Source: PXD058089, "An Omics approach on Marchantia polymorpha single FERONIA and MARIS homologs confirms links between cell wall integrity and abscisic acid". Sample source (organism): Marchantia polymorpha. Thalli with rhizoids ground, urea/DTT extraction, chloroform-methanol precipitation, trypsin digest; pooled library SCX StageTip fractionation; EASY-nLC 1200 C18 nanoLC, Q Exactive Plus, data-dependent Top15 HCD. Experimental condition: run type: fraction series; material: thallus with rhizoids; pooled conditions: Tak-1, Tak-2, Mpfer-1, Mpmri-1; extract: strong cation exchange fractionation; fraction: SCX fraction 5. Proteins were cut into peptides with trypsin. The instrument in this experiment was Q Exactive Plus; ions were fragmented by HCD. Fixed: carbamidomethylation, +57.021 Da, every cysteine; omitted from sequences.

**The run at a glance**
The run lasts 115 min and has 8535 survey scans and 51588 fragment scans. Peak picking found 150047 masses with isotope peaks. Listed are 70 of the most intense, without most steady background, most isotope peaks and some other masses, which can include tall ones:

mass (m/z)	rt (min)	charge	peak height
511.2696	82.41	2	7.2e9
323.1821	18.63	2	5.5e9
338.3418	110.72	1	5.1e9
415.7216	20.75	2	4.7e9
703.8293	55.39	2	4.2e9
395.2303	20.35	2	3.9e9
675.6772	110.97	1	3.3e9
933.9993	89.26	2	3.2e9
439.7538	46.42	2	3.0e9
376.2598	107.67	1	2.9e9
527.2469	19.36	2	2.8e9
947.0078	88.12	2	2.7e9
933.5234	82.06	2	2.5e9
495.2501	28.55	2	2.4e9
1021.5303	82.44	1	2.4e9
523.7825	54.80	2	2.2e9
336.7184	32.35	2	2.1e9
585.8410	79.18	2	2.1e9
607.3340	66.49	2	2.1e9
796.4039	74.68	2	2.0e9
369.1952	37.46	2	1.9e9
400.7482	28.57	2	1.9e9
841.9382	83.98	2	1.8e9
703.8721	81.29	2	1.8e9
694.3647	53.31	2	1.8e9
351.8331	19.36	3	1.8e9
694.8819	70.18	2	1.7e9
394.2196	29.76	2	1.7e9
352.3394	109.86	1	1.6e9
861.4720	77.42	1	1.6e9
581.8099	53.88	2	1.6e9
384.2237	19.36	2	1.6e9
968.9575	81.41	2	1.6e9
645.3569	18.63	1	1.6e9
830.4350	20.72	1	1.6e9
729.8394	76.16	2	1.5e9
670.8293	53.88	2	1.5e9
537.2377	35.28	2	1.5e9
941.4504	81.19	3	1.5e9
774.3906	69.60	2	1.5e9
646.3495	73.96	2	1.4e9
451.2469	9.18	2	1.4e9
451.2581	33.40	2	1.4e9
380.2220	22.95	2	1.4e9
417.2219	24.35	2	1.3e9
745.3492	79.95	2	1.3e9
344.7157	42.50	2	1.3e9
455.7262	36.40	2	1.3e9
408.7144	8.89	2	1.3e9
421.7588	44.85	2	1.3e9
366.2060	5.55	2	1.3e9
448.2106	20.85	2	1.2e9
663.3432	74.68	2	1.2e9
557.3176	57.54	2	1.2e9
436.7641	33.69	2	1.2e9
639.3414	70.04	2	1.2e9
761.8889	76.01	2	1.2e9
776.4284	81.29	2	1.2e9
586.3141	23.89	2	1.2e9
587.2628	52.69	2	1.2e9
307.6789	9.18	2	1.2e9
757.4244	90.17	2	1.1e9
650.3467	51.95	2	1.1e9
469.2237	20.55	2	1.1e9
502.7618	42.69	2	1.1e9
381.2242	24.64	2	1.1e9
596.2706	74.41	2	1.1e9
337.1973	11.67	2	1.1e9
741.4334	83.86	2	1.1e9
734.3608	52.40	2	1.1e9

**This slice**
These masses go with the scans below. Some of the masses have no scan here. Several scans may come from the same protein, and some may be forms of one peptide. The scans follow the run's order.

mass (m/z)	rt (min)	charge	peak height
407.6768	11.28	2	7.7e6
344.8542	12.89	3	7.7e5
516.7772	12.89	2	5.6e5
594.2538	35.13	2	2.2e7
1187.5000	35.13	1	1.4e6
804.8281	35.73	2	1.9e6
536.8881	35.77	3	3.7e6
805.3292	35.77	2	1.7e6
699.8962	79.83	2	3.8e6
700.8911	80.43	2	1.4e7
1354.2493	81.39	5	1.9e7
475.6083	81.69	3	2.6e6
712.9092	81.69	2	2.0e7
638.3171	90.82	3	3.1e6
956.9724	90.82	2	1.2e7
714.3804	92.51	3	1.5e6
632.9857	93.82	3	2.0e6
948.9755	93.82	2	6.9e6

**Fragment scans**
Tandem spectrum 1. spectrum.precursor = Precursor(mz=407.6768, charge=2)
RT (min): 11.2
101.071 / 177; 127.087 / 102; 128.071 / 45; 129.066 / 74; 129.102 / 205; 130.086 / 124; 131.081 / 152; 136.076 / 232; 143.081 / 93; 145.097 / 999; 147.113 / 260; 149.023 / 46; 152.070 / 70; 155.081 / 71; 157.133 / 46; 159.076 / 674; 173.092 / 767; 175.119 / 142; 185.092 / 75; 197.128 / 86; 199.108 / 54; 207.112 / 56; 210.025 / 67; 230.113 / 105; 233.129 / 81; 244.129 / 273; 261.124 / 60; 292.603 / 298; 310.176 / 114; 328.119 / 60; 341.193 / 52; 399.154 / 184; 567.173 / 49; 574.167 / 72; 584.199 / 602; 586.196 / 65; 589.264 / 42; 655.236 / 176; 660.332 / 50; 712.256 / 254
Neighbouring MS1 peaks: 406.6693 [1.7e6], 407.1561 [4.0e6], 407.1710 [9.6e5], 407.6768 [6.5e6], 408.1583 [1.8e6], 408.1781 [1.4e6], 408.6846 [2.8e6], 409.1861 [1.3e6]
Possible peptides: unknown

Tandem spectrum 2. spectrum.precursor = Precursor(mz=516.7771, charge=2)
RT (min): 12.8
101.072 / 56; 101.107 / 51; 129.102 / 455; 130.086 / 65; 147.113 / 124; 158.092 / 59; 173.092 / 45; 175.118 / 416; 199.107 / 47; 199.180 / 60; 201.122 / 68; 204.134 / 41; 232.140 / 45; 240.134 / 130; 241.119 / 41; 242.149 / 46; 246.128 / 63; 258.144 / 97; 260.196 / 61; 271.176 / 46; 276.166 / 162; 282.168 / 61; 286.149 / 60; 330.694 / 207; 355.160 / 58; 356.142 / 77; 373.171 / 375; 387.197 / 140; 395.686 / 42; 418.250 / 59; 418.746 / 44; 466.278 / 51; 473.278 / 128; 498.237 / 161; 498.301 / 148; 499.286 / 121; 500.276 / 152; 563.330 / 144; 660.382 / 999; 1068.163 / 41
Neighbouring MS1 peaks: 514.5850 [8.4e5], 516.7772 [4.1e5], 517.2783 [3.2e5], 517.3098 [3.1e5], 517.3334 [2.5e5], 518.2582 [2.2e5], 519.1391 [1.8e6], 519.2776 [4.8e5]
Possible peptides:
- KEDPPPPPR	very strong
Peak annotations: 101.107 (a1); 158.092 (y1-17); 175.118 (y1); 240.134 (b2-18); 241.119 (b2-17); 258.144 (b2); 282.168 (y5^2); 330.694 (y6^2); 355.160 (b3-18); 356.142 (b3-17); 373.171 (b3); 466.278 (y4); 563.330 (y5); 660.382 (y6)

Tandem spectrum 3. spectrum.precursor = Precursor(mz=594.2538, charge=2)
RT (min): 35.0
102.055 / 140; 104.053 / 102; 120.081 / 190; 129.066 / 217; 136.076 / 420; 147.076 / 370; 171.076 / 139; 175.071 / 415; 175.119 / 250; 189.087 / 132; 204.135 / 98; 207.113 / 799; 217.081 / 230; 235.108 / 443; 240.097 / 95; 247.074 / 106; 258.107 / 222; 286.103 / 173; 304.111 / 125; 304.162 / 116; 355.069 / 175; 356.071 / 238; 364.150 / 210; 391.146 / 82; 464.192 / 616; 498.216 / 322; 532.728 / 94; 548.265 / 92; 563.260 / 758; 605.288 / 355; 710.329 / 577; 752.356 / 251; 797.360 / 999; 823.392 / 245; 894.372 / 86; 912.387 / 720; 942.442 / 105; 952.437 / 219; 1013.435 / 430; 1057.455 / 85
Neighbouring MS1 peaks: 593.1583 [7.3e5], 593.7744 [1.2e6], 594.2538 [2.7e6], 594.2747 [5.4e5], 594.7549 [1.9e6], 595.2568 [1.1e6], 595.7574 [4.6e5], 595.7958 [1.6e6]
Possible peptides:
- SSTDSFVCER	very strong
Peak annotations: 102.055 (Imm-E); 120.081 (Imm-F); 147.076 (a2); 171.076 (ST-18 internal); 175.071 (b2); 175.119 (y1); 189.087 (ST internal); 207.113 (SF-28 internal); 217.081 (TD internal); 235.108 (SF internal); 258.107 (b3-18); 286.103 (STD-18 internal); 304.111 (STD internal); 304.162 (y2); 391.146 (b4); 464.192 (y3); 498.216 (y8-18^2); 563.260 (y4); 710.329 (y5); 797.360 (y6); 894.372 (y7-18); 912.387 (y7); 1013.435 (y8)

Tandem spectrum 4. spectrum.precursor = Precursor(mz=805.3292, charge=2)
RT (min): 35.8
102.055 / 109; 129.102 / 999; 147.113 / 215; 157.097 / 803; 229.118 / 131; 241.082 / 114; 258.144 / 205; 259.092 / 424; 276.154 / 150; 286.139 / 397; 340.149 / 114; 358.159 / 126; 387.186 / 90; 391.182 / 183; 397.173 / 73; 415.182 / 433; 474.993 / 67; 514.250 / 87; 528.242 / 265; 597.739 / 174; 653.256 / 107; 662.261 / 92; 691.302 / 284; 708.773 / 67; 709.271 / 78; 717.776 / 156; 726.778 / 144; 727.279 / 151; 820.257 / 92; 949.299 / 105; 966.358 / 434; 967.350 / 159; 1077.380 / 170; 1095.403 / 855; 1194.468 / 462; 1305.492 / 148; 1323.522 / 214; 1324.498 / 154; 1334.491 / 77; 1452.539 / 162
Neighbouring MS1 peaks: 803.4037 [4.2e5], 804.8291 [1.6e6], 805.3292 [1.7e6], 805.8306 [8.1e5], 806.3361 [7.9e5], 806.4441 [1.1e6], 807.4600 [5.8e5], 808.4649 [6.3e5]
Possible peptides:
- GVEEVECDYHDEK via the M+1 peak	very strong
Peak annotations: 102.055 (Imm-E); 129.102 (a2); 147.113 (y1); 157.097 (b2); 229.118 (VE internal); 241.082 (EE-18 internal); 258.144 (a3); 259.092 (EE internal); 276.154 (y2); 286.139 (b3); 340.149 (VEE-18 internal); 358.159 (VEE internal); 387.186 (a4); 391.182 (y3); 397.173 (b4-18); 415.182 (b4); 514.250 (b5); 528.242 (y4); 597.739 (y9^2); 653.256 (y10-18^2); 662.261 (y10^2); 691.302 (y5); 717.776 (y11-18^2); 726.778 (y11^2); 727.279 (y11^2 13C); 966.358 (y7); 1095.403 (y8); 1194.468 (y9); 1305.492 (y10-18); 1323.522 (y10)

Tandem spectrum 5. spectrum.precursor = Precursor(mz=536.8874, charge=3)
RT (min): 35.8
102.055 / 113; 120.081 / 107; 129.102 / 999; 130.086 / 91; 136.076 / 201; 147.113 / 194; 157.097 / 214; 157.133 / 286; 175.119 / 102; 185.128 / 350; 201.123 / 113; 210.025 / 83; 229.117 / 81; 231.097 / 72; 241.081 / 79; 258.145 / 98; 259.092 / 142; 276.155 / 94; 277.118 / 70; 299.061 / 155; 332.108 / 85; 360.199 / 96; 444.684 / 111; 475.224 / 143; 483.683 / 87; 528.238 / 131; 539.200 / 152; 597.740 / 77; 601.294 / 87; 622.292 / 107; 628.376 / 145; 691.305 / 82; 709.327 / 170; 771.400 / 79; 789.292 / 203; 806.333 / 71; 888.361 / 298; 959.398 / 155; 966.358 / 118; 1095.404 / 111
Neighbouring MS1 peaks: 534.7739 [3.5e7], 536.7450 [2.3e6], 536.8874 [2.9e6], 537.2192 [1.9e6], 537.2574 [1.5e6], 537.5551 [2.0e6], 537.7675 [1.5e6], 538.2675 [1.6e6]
Possible peptides:
- GVEEVECDYHDEK	very strong
Peak annotations: 102.055 (Imm-E); 129.102 (a2); 130.086 (y1-17); 136.076 (Imm-Y); 147.113 (y1); 157.097 (b2); 201.123 (VE-28 internal); 229.117 (VE internal); 231.097 (EE-28 internal); 241.081 (EE-18 internal); 258.145 (a3); 259.092 (EE internal); 276.155 (y2); 483.683 (y7^2); 528.238 (y4); 539.200 (y8-18^2); 597.740 (y9^2); 691.305 (y5); 806.333 (y6); 966.358 (y7); 1095.404 (y8)

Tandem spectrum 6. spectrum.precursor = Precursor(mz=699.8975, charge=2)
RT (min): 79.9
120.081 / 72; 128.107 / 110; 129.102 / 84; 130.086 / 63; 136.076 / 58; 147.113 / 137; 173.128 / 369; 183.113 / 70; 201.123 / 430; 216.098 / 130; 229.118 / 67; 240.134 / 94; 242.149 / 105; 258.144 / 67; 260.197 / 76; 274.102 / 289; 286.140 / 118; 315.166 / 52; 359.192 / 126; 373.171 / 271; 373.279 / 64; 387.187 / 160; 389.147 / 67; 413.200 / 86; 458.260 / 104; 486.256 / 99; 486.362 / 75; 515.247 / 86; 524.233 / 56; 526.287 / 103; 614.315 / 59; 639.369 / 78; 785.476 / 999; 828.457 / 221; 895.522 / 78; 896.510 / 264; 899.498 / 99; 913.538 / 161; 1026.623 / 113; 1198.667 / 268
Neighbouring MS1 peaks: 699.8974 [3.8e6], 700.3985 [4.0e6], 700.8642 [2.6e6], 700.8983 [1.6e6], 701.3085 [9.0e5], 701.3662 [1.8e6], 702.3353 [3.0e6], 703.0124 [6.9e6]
Possible peptides:
- VTGDIQPSDLLLK	very strong
Peak annotations: 129.102 (y1-18); 130.086 (y1-17); 147.113 (y1); 173.128 (a2); 183.113 (b2-18); 201.123 (b2); 229.118 (DI internal); 240.134 (b3-18); 242.149 (IQ internal); 258.144 (b3); 260.197 (y2); 274.102 (TGD internal); 286.140 (GDI internal); 373.171 (b4); 373.279 (y3); 387.187 (TGDI internal); 413.200 (PSDL internal); 458.260 (a5); 486.256 (b5); 486.362 (y4); 526.287 (PSDLL internal); 614.315 (b6); 639.369 (PSDLLL internal); 785.476 (y7); 895.522 (y8-18); 896.510 (y8-17); 913.538 (y8); 1026.623 (y9); 1198.667 (y11)

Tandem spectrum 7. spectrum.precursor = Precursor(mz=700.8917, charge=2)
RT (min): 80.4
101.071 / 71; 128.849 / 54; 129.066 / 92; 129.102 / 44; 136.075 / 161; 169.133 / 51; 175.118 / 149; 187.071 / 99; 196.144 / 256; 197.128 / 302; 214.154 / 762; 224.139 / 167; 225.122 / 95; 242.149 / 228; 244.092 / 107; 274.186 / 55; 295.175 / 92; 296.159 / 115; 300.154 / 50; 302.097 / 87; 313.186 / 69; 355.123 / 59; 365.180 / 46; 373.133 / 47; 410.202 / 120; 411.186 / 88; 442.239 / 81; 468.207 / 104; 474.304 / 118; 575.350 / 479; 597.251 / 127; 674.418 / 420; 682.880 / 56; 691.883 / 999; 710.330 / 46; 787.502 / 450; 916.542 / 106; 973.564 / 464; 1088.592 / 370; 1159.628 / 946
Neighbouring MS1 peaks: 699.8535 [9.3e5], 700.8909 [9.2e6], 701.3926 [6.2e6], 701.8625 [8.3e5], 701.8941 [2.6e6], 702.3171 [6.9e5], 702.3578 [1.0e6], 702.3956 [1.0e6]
Possible peptides:
- QIADGELVTSLVR	very strong
Peak annotations: 101.071 (a1); 175.118 (y1); 187.071 (AD internal); 214.154 (a2); 224.139 (b2-18); 225.122 (b2-17); 242.149 (b2); 244.092 (ADG internal); 274.186 (y2); 295.175 (b3-18); 296.159 (b3-17); 300.154 (IAD internal); 302.097 (DGE internal); 313.186 (b3); 373.133 (ADGE internal); 410.202 (b4-18); 411.186 (b4-17); 468.207 (b5-17); 474.304 (y4); 575.350 (y5); 597.251 (b6-17); 674.418 (y6); 691.883 (p-18^2); 710.330 (b7-17); 787.502 (y7); 916.542 (y8); 973.564 (y9); 1088.592 (y10); 1159.628 (y11)

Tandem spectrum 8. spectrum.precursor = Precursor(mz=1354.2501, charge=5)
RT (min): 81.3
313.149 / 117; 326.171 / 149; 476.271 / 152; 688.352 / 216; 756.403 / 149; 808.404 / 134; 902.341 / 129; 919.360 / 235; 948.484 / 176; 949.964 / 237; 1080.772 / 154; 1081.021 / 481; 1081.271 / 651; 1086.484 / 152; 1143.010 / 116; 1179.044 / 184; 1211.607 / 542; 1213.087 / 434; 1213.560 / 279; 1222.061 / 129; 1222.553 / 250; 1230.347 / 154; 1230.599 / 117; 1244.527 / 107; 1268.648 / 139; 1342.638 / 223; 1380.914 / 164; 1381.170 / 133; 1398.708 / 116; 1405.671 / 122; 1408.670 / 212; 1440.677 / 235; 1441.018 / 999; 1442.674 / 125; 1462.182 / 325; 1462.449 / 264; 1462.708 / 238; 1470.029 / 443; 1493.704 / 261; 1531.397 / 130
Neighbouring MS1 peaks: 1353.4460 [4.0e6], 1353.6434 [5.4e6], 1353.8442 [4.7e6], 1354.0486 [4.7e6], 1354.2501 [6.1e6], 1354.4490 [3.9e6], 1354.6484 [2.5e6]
Possible peptides: no peptide assigned

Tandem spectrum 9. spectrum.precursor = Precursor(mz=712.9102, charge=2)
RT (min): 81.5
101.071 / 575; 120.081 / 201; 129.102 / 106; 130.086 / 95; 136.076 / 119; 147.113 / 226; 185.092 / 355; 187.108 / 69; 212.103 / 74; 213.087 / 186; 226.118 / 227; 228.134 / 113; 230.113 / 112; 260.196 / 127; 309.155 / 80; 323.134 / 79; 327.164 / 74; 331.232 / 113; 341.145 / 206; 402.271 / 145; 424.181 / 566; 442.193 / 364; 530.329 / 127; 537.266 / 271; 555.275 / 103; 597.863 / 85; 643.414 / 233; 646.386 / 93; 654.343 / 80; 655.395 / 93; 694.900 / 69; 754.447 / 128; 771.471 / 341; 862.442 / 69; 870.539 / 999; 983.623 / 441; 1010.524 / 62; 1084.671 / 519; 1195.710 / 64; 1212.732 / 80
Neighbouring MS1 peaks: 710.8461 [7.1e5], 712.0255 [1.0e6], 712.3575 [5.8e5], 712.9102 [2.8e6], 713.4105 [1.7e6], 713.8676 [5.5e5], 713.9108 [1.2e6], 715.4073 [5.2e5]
Possible peptides:
- DPQTIVQLQAALK	very strong
Peak annotations: 101.071 (Imm-Q); 129.102 (y1-18); 130.086 (y1-17); 147.113 (y1); 185.092 (a2); 212.103 (QT-18 internal); 213.087 (b2); 226.118 (PQ internal); 228.134 (VQ internal); 230.113 (QT internal); 260.196 (y2); 309.155 (PQT-18 internal); 323.134 (b3-18); 327.164 (PQT internal); 331.232 (y3); 341.145 (b3); 402.271 (y4); 424.181 (b4-18); 442.193 (b4); 530.329 (y5); 537.266 (b5-18); 555.275 (b5); 597.863 (y11-18^2); 643.414 (y6); 646.386 (y12-18^2); 654.343 (b6); 655.395 (y12^2); 754.447 (y7-17); 771.471 (y7); 870.539 (y8); 983.623 (y9); 1084.671 (y10); 1195.710 (y11-17); 1212.732 (y11)

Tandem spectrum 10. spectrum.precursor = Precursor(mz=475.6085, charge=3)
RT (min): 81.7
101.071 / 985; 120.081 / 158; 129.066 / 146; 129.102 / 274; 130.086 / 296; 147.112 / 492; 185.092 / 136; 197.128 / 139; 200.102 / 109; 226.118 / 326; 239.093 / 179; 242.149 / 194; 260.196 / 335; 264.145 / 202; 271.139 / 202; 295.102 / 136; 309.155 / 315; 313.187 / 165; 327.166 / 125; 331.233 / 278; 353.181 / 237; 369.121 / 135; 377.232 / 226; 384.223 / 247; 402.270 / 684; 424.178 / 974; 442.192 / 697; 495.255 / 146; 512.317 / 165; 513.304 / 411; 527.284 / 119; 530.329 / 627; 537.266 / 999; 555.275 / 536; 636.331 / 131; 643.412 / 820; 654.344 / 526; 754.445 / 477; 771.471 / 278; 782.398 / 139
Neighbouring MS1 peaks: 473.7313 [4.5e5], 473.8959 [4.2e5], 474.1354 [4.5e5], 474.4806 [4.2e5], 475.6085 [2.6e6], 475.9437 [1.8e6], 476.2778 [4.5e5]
Same neutral mass as scan 9, in a different charge state and at about the same time. Recurring here: that scan's b6, y1, y2, y3, y4, y5, y6 and y7.
Possible peptides:
- DPQTIVQLQAALK	very strong
Peak annotations: 101.071 (Imm-Q); 129.102 (y1-18); 130.086 (y1-17); 147.112 (y1); 185.092 (a2); 200.102 (QA internal); 226.118 (PQ internal); 242.149 (QL internal); 260.196 (y2); 271.139 (QAA internal); 309.155 (PQT-18 internal); 313.187 (LQA internal); 327.166 (PQT internal); 331.233 (y3); 384.223 (LQAA internal); 402.270 (y4); 424.178 (b4-18); 442.192 (b4); 513.304 (y5-17); 527.284 (a5); 530.329 (y5); 537.266 (b5-18); 555.275 (b5); 636.331 (b6-18); 643.412 (y6); 654.344 (b6); 754.445 (y7-17); 771.471 (y7); 782.398 (b7)

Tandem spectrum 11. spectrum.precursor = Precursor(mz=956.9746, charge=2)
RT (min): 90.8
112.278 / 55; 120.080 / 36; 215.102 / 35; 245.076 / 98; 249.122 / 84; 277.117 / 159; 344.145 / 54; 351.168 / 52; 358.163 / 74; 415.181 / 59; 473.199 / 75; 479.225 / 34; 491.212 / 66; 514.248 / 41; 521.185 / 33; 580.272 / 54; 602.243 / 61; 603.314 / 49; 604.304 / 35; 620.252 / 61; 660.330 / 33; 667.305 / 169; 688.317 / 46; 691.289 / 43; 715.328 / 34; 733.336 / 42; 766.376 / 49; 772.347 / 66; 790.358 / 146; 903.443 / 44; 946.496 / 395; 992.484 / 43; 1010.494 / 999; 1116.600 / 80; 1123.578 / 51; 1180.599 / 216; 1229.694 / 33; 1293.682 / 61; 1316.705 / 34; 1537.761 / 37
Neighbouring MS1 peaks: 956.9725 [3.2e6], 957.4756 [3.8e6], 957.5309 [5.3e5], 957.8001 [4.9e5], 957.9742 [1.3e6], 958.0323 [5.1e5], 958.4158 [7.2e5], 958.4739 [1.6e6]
Possible peptides:
- EFVDELGIPFVSTQM[Oxidation]GK	very strong
Peak annotations: 120.080 (Imm-F); 215.102 (VD internal); 245.076 (DE internal); 249.122 (a2); 277.117 (b2); 344.145 (VDE internal); 351.168 (y3); 358.163 (DEL internal); 415.181 (DELG internal); 473.199 (b4-18); 479.225 (y4); 491.212 (b4); 580.272 (y5); 602.243 (b5-18); 620.252 (b5); 660.330 (PFVSTQ internal); 667.305 (y6); 715.328 (b6-18); 733.336 (b6); 766.376 (y7); 772.347 (b7-18); 790.358 (b7); 903.443 (b8); 946.496 (y9-64); 992.484 (y9-18); 1010.494 (y9); 1116.600 (y11-64); 1123.578 (y10); 1180.599 (y11); 1293.682 (y12); 1537.761 (y14)

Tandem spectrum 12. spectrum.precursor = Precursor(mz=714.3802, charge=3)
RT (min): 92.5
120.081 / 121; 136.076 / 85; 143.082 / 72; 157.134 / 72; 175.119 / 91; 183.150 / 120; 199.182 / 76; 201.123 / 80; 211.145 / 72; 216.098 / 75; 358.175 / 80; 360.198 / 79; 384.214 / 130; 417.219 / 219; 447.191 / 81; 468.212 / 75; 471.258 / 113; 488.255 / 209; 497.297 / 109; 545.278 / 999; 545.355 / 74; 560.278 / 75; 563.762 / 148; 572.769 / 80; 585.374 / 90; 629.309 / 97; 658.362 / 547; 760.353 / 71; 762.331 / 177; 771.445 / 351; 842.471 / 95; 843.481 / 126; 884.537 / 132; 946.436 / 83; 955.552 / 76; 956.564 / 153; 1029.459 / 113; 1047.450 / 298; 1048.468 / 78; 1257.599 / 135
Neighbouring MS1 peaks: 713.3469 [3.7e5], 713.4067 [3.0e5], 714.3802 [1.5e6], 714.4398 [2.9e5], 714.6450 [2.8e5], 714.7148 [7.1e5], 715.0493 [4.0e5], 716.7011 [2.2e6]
Possible peptides:
- AIDM[Oxidation]IEAADTPLLLIGAGANR	very strong
Peak annotations: 143.082 (AA internal); 157.134 (a2); 175.119 (y1); 183.150 (PL-28 internal); 211.145 (PL internal); 360.198 (y3); 417.219 (y4); 447.191 (b4); 488.255 (y5); 545.278 (y6); 560.278 (b5); 658.362 (y7); 760.353 (b7); 771.445 (y8); 884.537 (y9); 1029.459 (b10-18); 1047.450 (b10); 1257.599 (b12)

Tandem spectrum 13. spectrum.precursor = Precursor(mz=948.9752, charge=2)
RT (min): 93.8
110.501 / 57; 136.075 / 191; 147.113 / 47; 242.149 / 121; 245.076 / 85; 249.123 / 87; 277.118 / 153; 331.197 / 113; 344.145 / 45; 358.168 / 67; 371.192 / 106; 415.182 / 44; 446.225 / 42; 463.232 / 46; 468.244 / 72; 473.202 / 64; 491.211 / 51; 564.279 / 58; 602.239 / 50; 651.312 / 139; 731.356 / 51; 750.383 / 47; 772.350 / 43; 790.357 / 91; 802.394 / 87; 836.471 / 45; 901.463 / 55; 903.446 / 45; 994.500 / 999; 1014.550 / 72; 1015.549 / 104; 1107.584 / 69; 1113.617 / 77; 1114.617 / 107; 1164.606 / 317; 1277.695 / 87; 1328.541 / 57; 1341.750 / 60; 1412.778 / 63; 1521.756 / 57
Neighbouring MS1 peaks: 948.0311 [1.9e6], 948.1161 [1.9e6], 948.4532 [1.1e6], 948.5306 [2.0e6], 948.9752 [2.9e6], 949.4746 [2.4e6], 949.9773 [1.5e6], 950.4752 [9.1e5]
Relative to scan 11, this peptide measures about 16.00 Da lighter. Shared peaks include scan 11's b2, b4, b7 and b8. Moved by the same mass: that scan's y4 to 463.232, y5 to 564.279, y6 to 651.312, y7 to 750.383, y9 to 994.500.
Possible peptides:
- EFVDELGIPFVSTQMGK	very strong
Peak annotations: 147.113 (y1); 245.076 (DE internal); 249.123 (a2); 277.118 (b2); 344.145 (VDE internal); 415.182 (DELG internal); 463.232 (y4); 473.202 (b4-18); 491.211 (b4); 564.279 (y5); 602.239 (b5-18); 651.312 (y6); 750.383 (y7); 772.350 (b7-18); 790.357 (b7); 903.446 (b8); 994.500 (y9); 1107.584 (y10); 1164.606 (y11); 1277.695 (y12); 1521.756 (y14)
Likely co-fragmented peptide: LQELANLVLVAGDIDPSK (2+, m/z 948.03): 242.149 (b2); 331.197 (y3); 371.192 (b3); 446.225 (y4); 731.356 (y7); 802.394 (y8); 901.463 (y9); 1014.550 (y10); 1113.617 (y11)

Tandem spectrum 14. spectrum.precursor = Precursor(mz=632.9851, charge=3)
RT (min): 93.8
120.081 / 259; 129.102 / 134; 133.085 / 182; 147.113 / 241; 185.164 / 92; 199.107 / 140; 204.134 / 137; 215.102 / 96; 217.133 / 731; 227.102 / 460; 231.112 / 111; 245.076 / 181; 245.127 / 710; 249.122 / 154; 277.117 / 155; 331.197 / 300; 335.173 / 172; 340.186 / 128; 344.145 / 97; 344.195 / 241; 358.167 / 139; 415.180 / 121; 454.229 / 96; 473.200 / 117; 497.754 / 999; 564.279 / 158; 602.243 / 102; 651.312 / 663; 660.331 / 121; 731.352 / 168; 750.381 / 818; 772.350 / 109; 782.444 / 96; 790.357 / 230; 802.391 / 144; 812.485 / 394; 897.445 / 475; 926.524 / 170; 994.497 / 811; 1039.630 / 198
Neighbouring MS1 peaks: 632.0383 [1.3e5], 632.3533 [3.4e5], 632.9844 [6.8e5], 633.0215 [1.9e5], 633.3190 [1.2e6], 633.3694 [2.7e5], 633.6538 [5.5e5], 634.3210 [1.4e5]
The same neutral mass as scan 13, at another charge and at about the same time. Shared peaks include scan 13's b2, b7, y1, y5, y6, y7 and y9.
Possible peptides:
- EFVDELGIPFVSTQMGK	very strong
Peak annotations: 120.081 (Imm-F); 129.102 (y1-18); 147.113 (y1); 204.134 (y2); 215.102 (VD internal); 217.133 (PF-28 internal); 245.076 (DE internal); 245.127 (PF internal); 249.122 (a2); 277.117 (b2); 335.173 (y3); 344.145 (VDE internal); 344.195 (PFV internal); 415.180 (DELG internal); 473.200 (b4-18); 497.754 (y9^2); 564.279 (y5); 602.243 (b5-18); 651.312 (y6); 660.331 (PFVSTQ internal); 750.381 (y7); 772.350 (b7-18); 790.357 (b7); 897.445 (y8); 994.497 (y9)

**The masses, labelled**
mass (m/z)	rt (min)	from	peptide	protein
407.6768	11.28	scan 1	unassigned	-
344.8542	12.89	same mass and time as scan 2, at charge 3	KEDPPPPPR	HMA domain-containing protein (A0A176W9P5)
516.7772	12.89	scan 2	KEDPPPPPR	HMA domain-containing protein (A0A176W9P5)
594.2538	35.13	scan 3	SSTDSFVCER	Uncharacterized protein (A0A176VZZ3)
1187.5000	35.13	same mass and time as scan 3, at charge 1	SSTDSFVCER	Uncharacterized protein (A0A176VZZ3)
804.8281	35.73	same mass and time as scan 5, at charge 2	GVEEVECDYHDEK	HMA domain-containing protein (A0A176W9P5)
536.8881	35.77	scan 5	GVEEVECDYHDEK	HMA domain-containing protein (A0A176W9P5)
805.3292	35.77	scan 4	GVEEVECDYHDEK via the M+1 peak	HMA domain-containing protein (A0A176W9P5)
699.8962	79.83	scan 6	VTGDIQPSDLLLK	HMA domain-containing protein (A0A176W9P5)
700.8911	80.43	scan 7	QIADGELVTSLVR	NADP-dependent glyceraldehyde-3-phosphate dehydrogenase (A0AAF6AUQ1)
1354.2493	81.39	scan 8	unassigned	-
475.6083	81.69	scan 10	DPQTIVQLQAALK	Superoxide dismutase (A0AAF6ALE2)
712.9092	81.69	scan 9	DPQTIVQLQAALK	Superoxide dismutase (A0AAF6ALE2)
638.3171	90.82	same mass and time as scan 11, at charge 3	EFVDELGIPFVSTQM[Oxidation]GK	NADP-dependent glyceraldehyde-3-phosphate dehydrogenase (A0AAF6AUQ1)
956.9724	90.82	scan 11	EFVDELGIPFVSTQM[Oxidation]GK	NADP-dependent glyceraldehyde-3-phosphate dehydrogenase (A0AAF6AUQ1)
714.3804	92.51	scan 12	AIDM[Oxidation]IEAADTPLLLIGAGANR	NADP-dependent glyceraldehyde-3-phosphate dehydrogenase (A0AAF6AUQ1)
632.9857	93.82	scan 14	EFVDELGIPFVSTQMGK	NADP-dependent glyceraldehyde-3-phosphate dehydrogenase (A0AAF6AUQ1)
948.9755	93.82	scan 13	EFVDELGIPFVSTQMGK	NADP-dependent glyceraldehyde-3-phosphate dehydrogenase (A0AAF6AUQ1)

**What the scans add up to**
- Scans 2, 4, 5 and 6: 3 peptides of HMA domain-containing protein (AXG93_1527s1030, A0A176W9P5). These scans cover residues 279-287, 365-377 and 382-394 of its 411 residues.
- Scans 7, 11, 12, 13 and 14: 3 peptides of NADP-dependent glyceraldehyde-3-phosphate dehydrogenase (Mp_1g26970, A0AAF6AUQ1). These scans cover residues 129-141, 191-211 and 220-236 of its 1117 residues.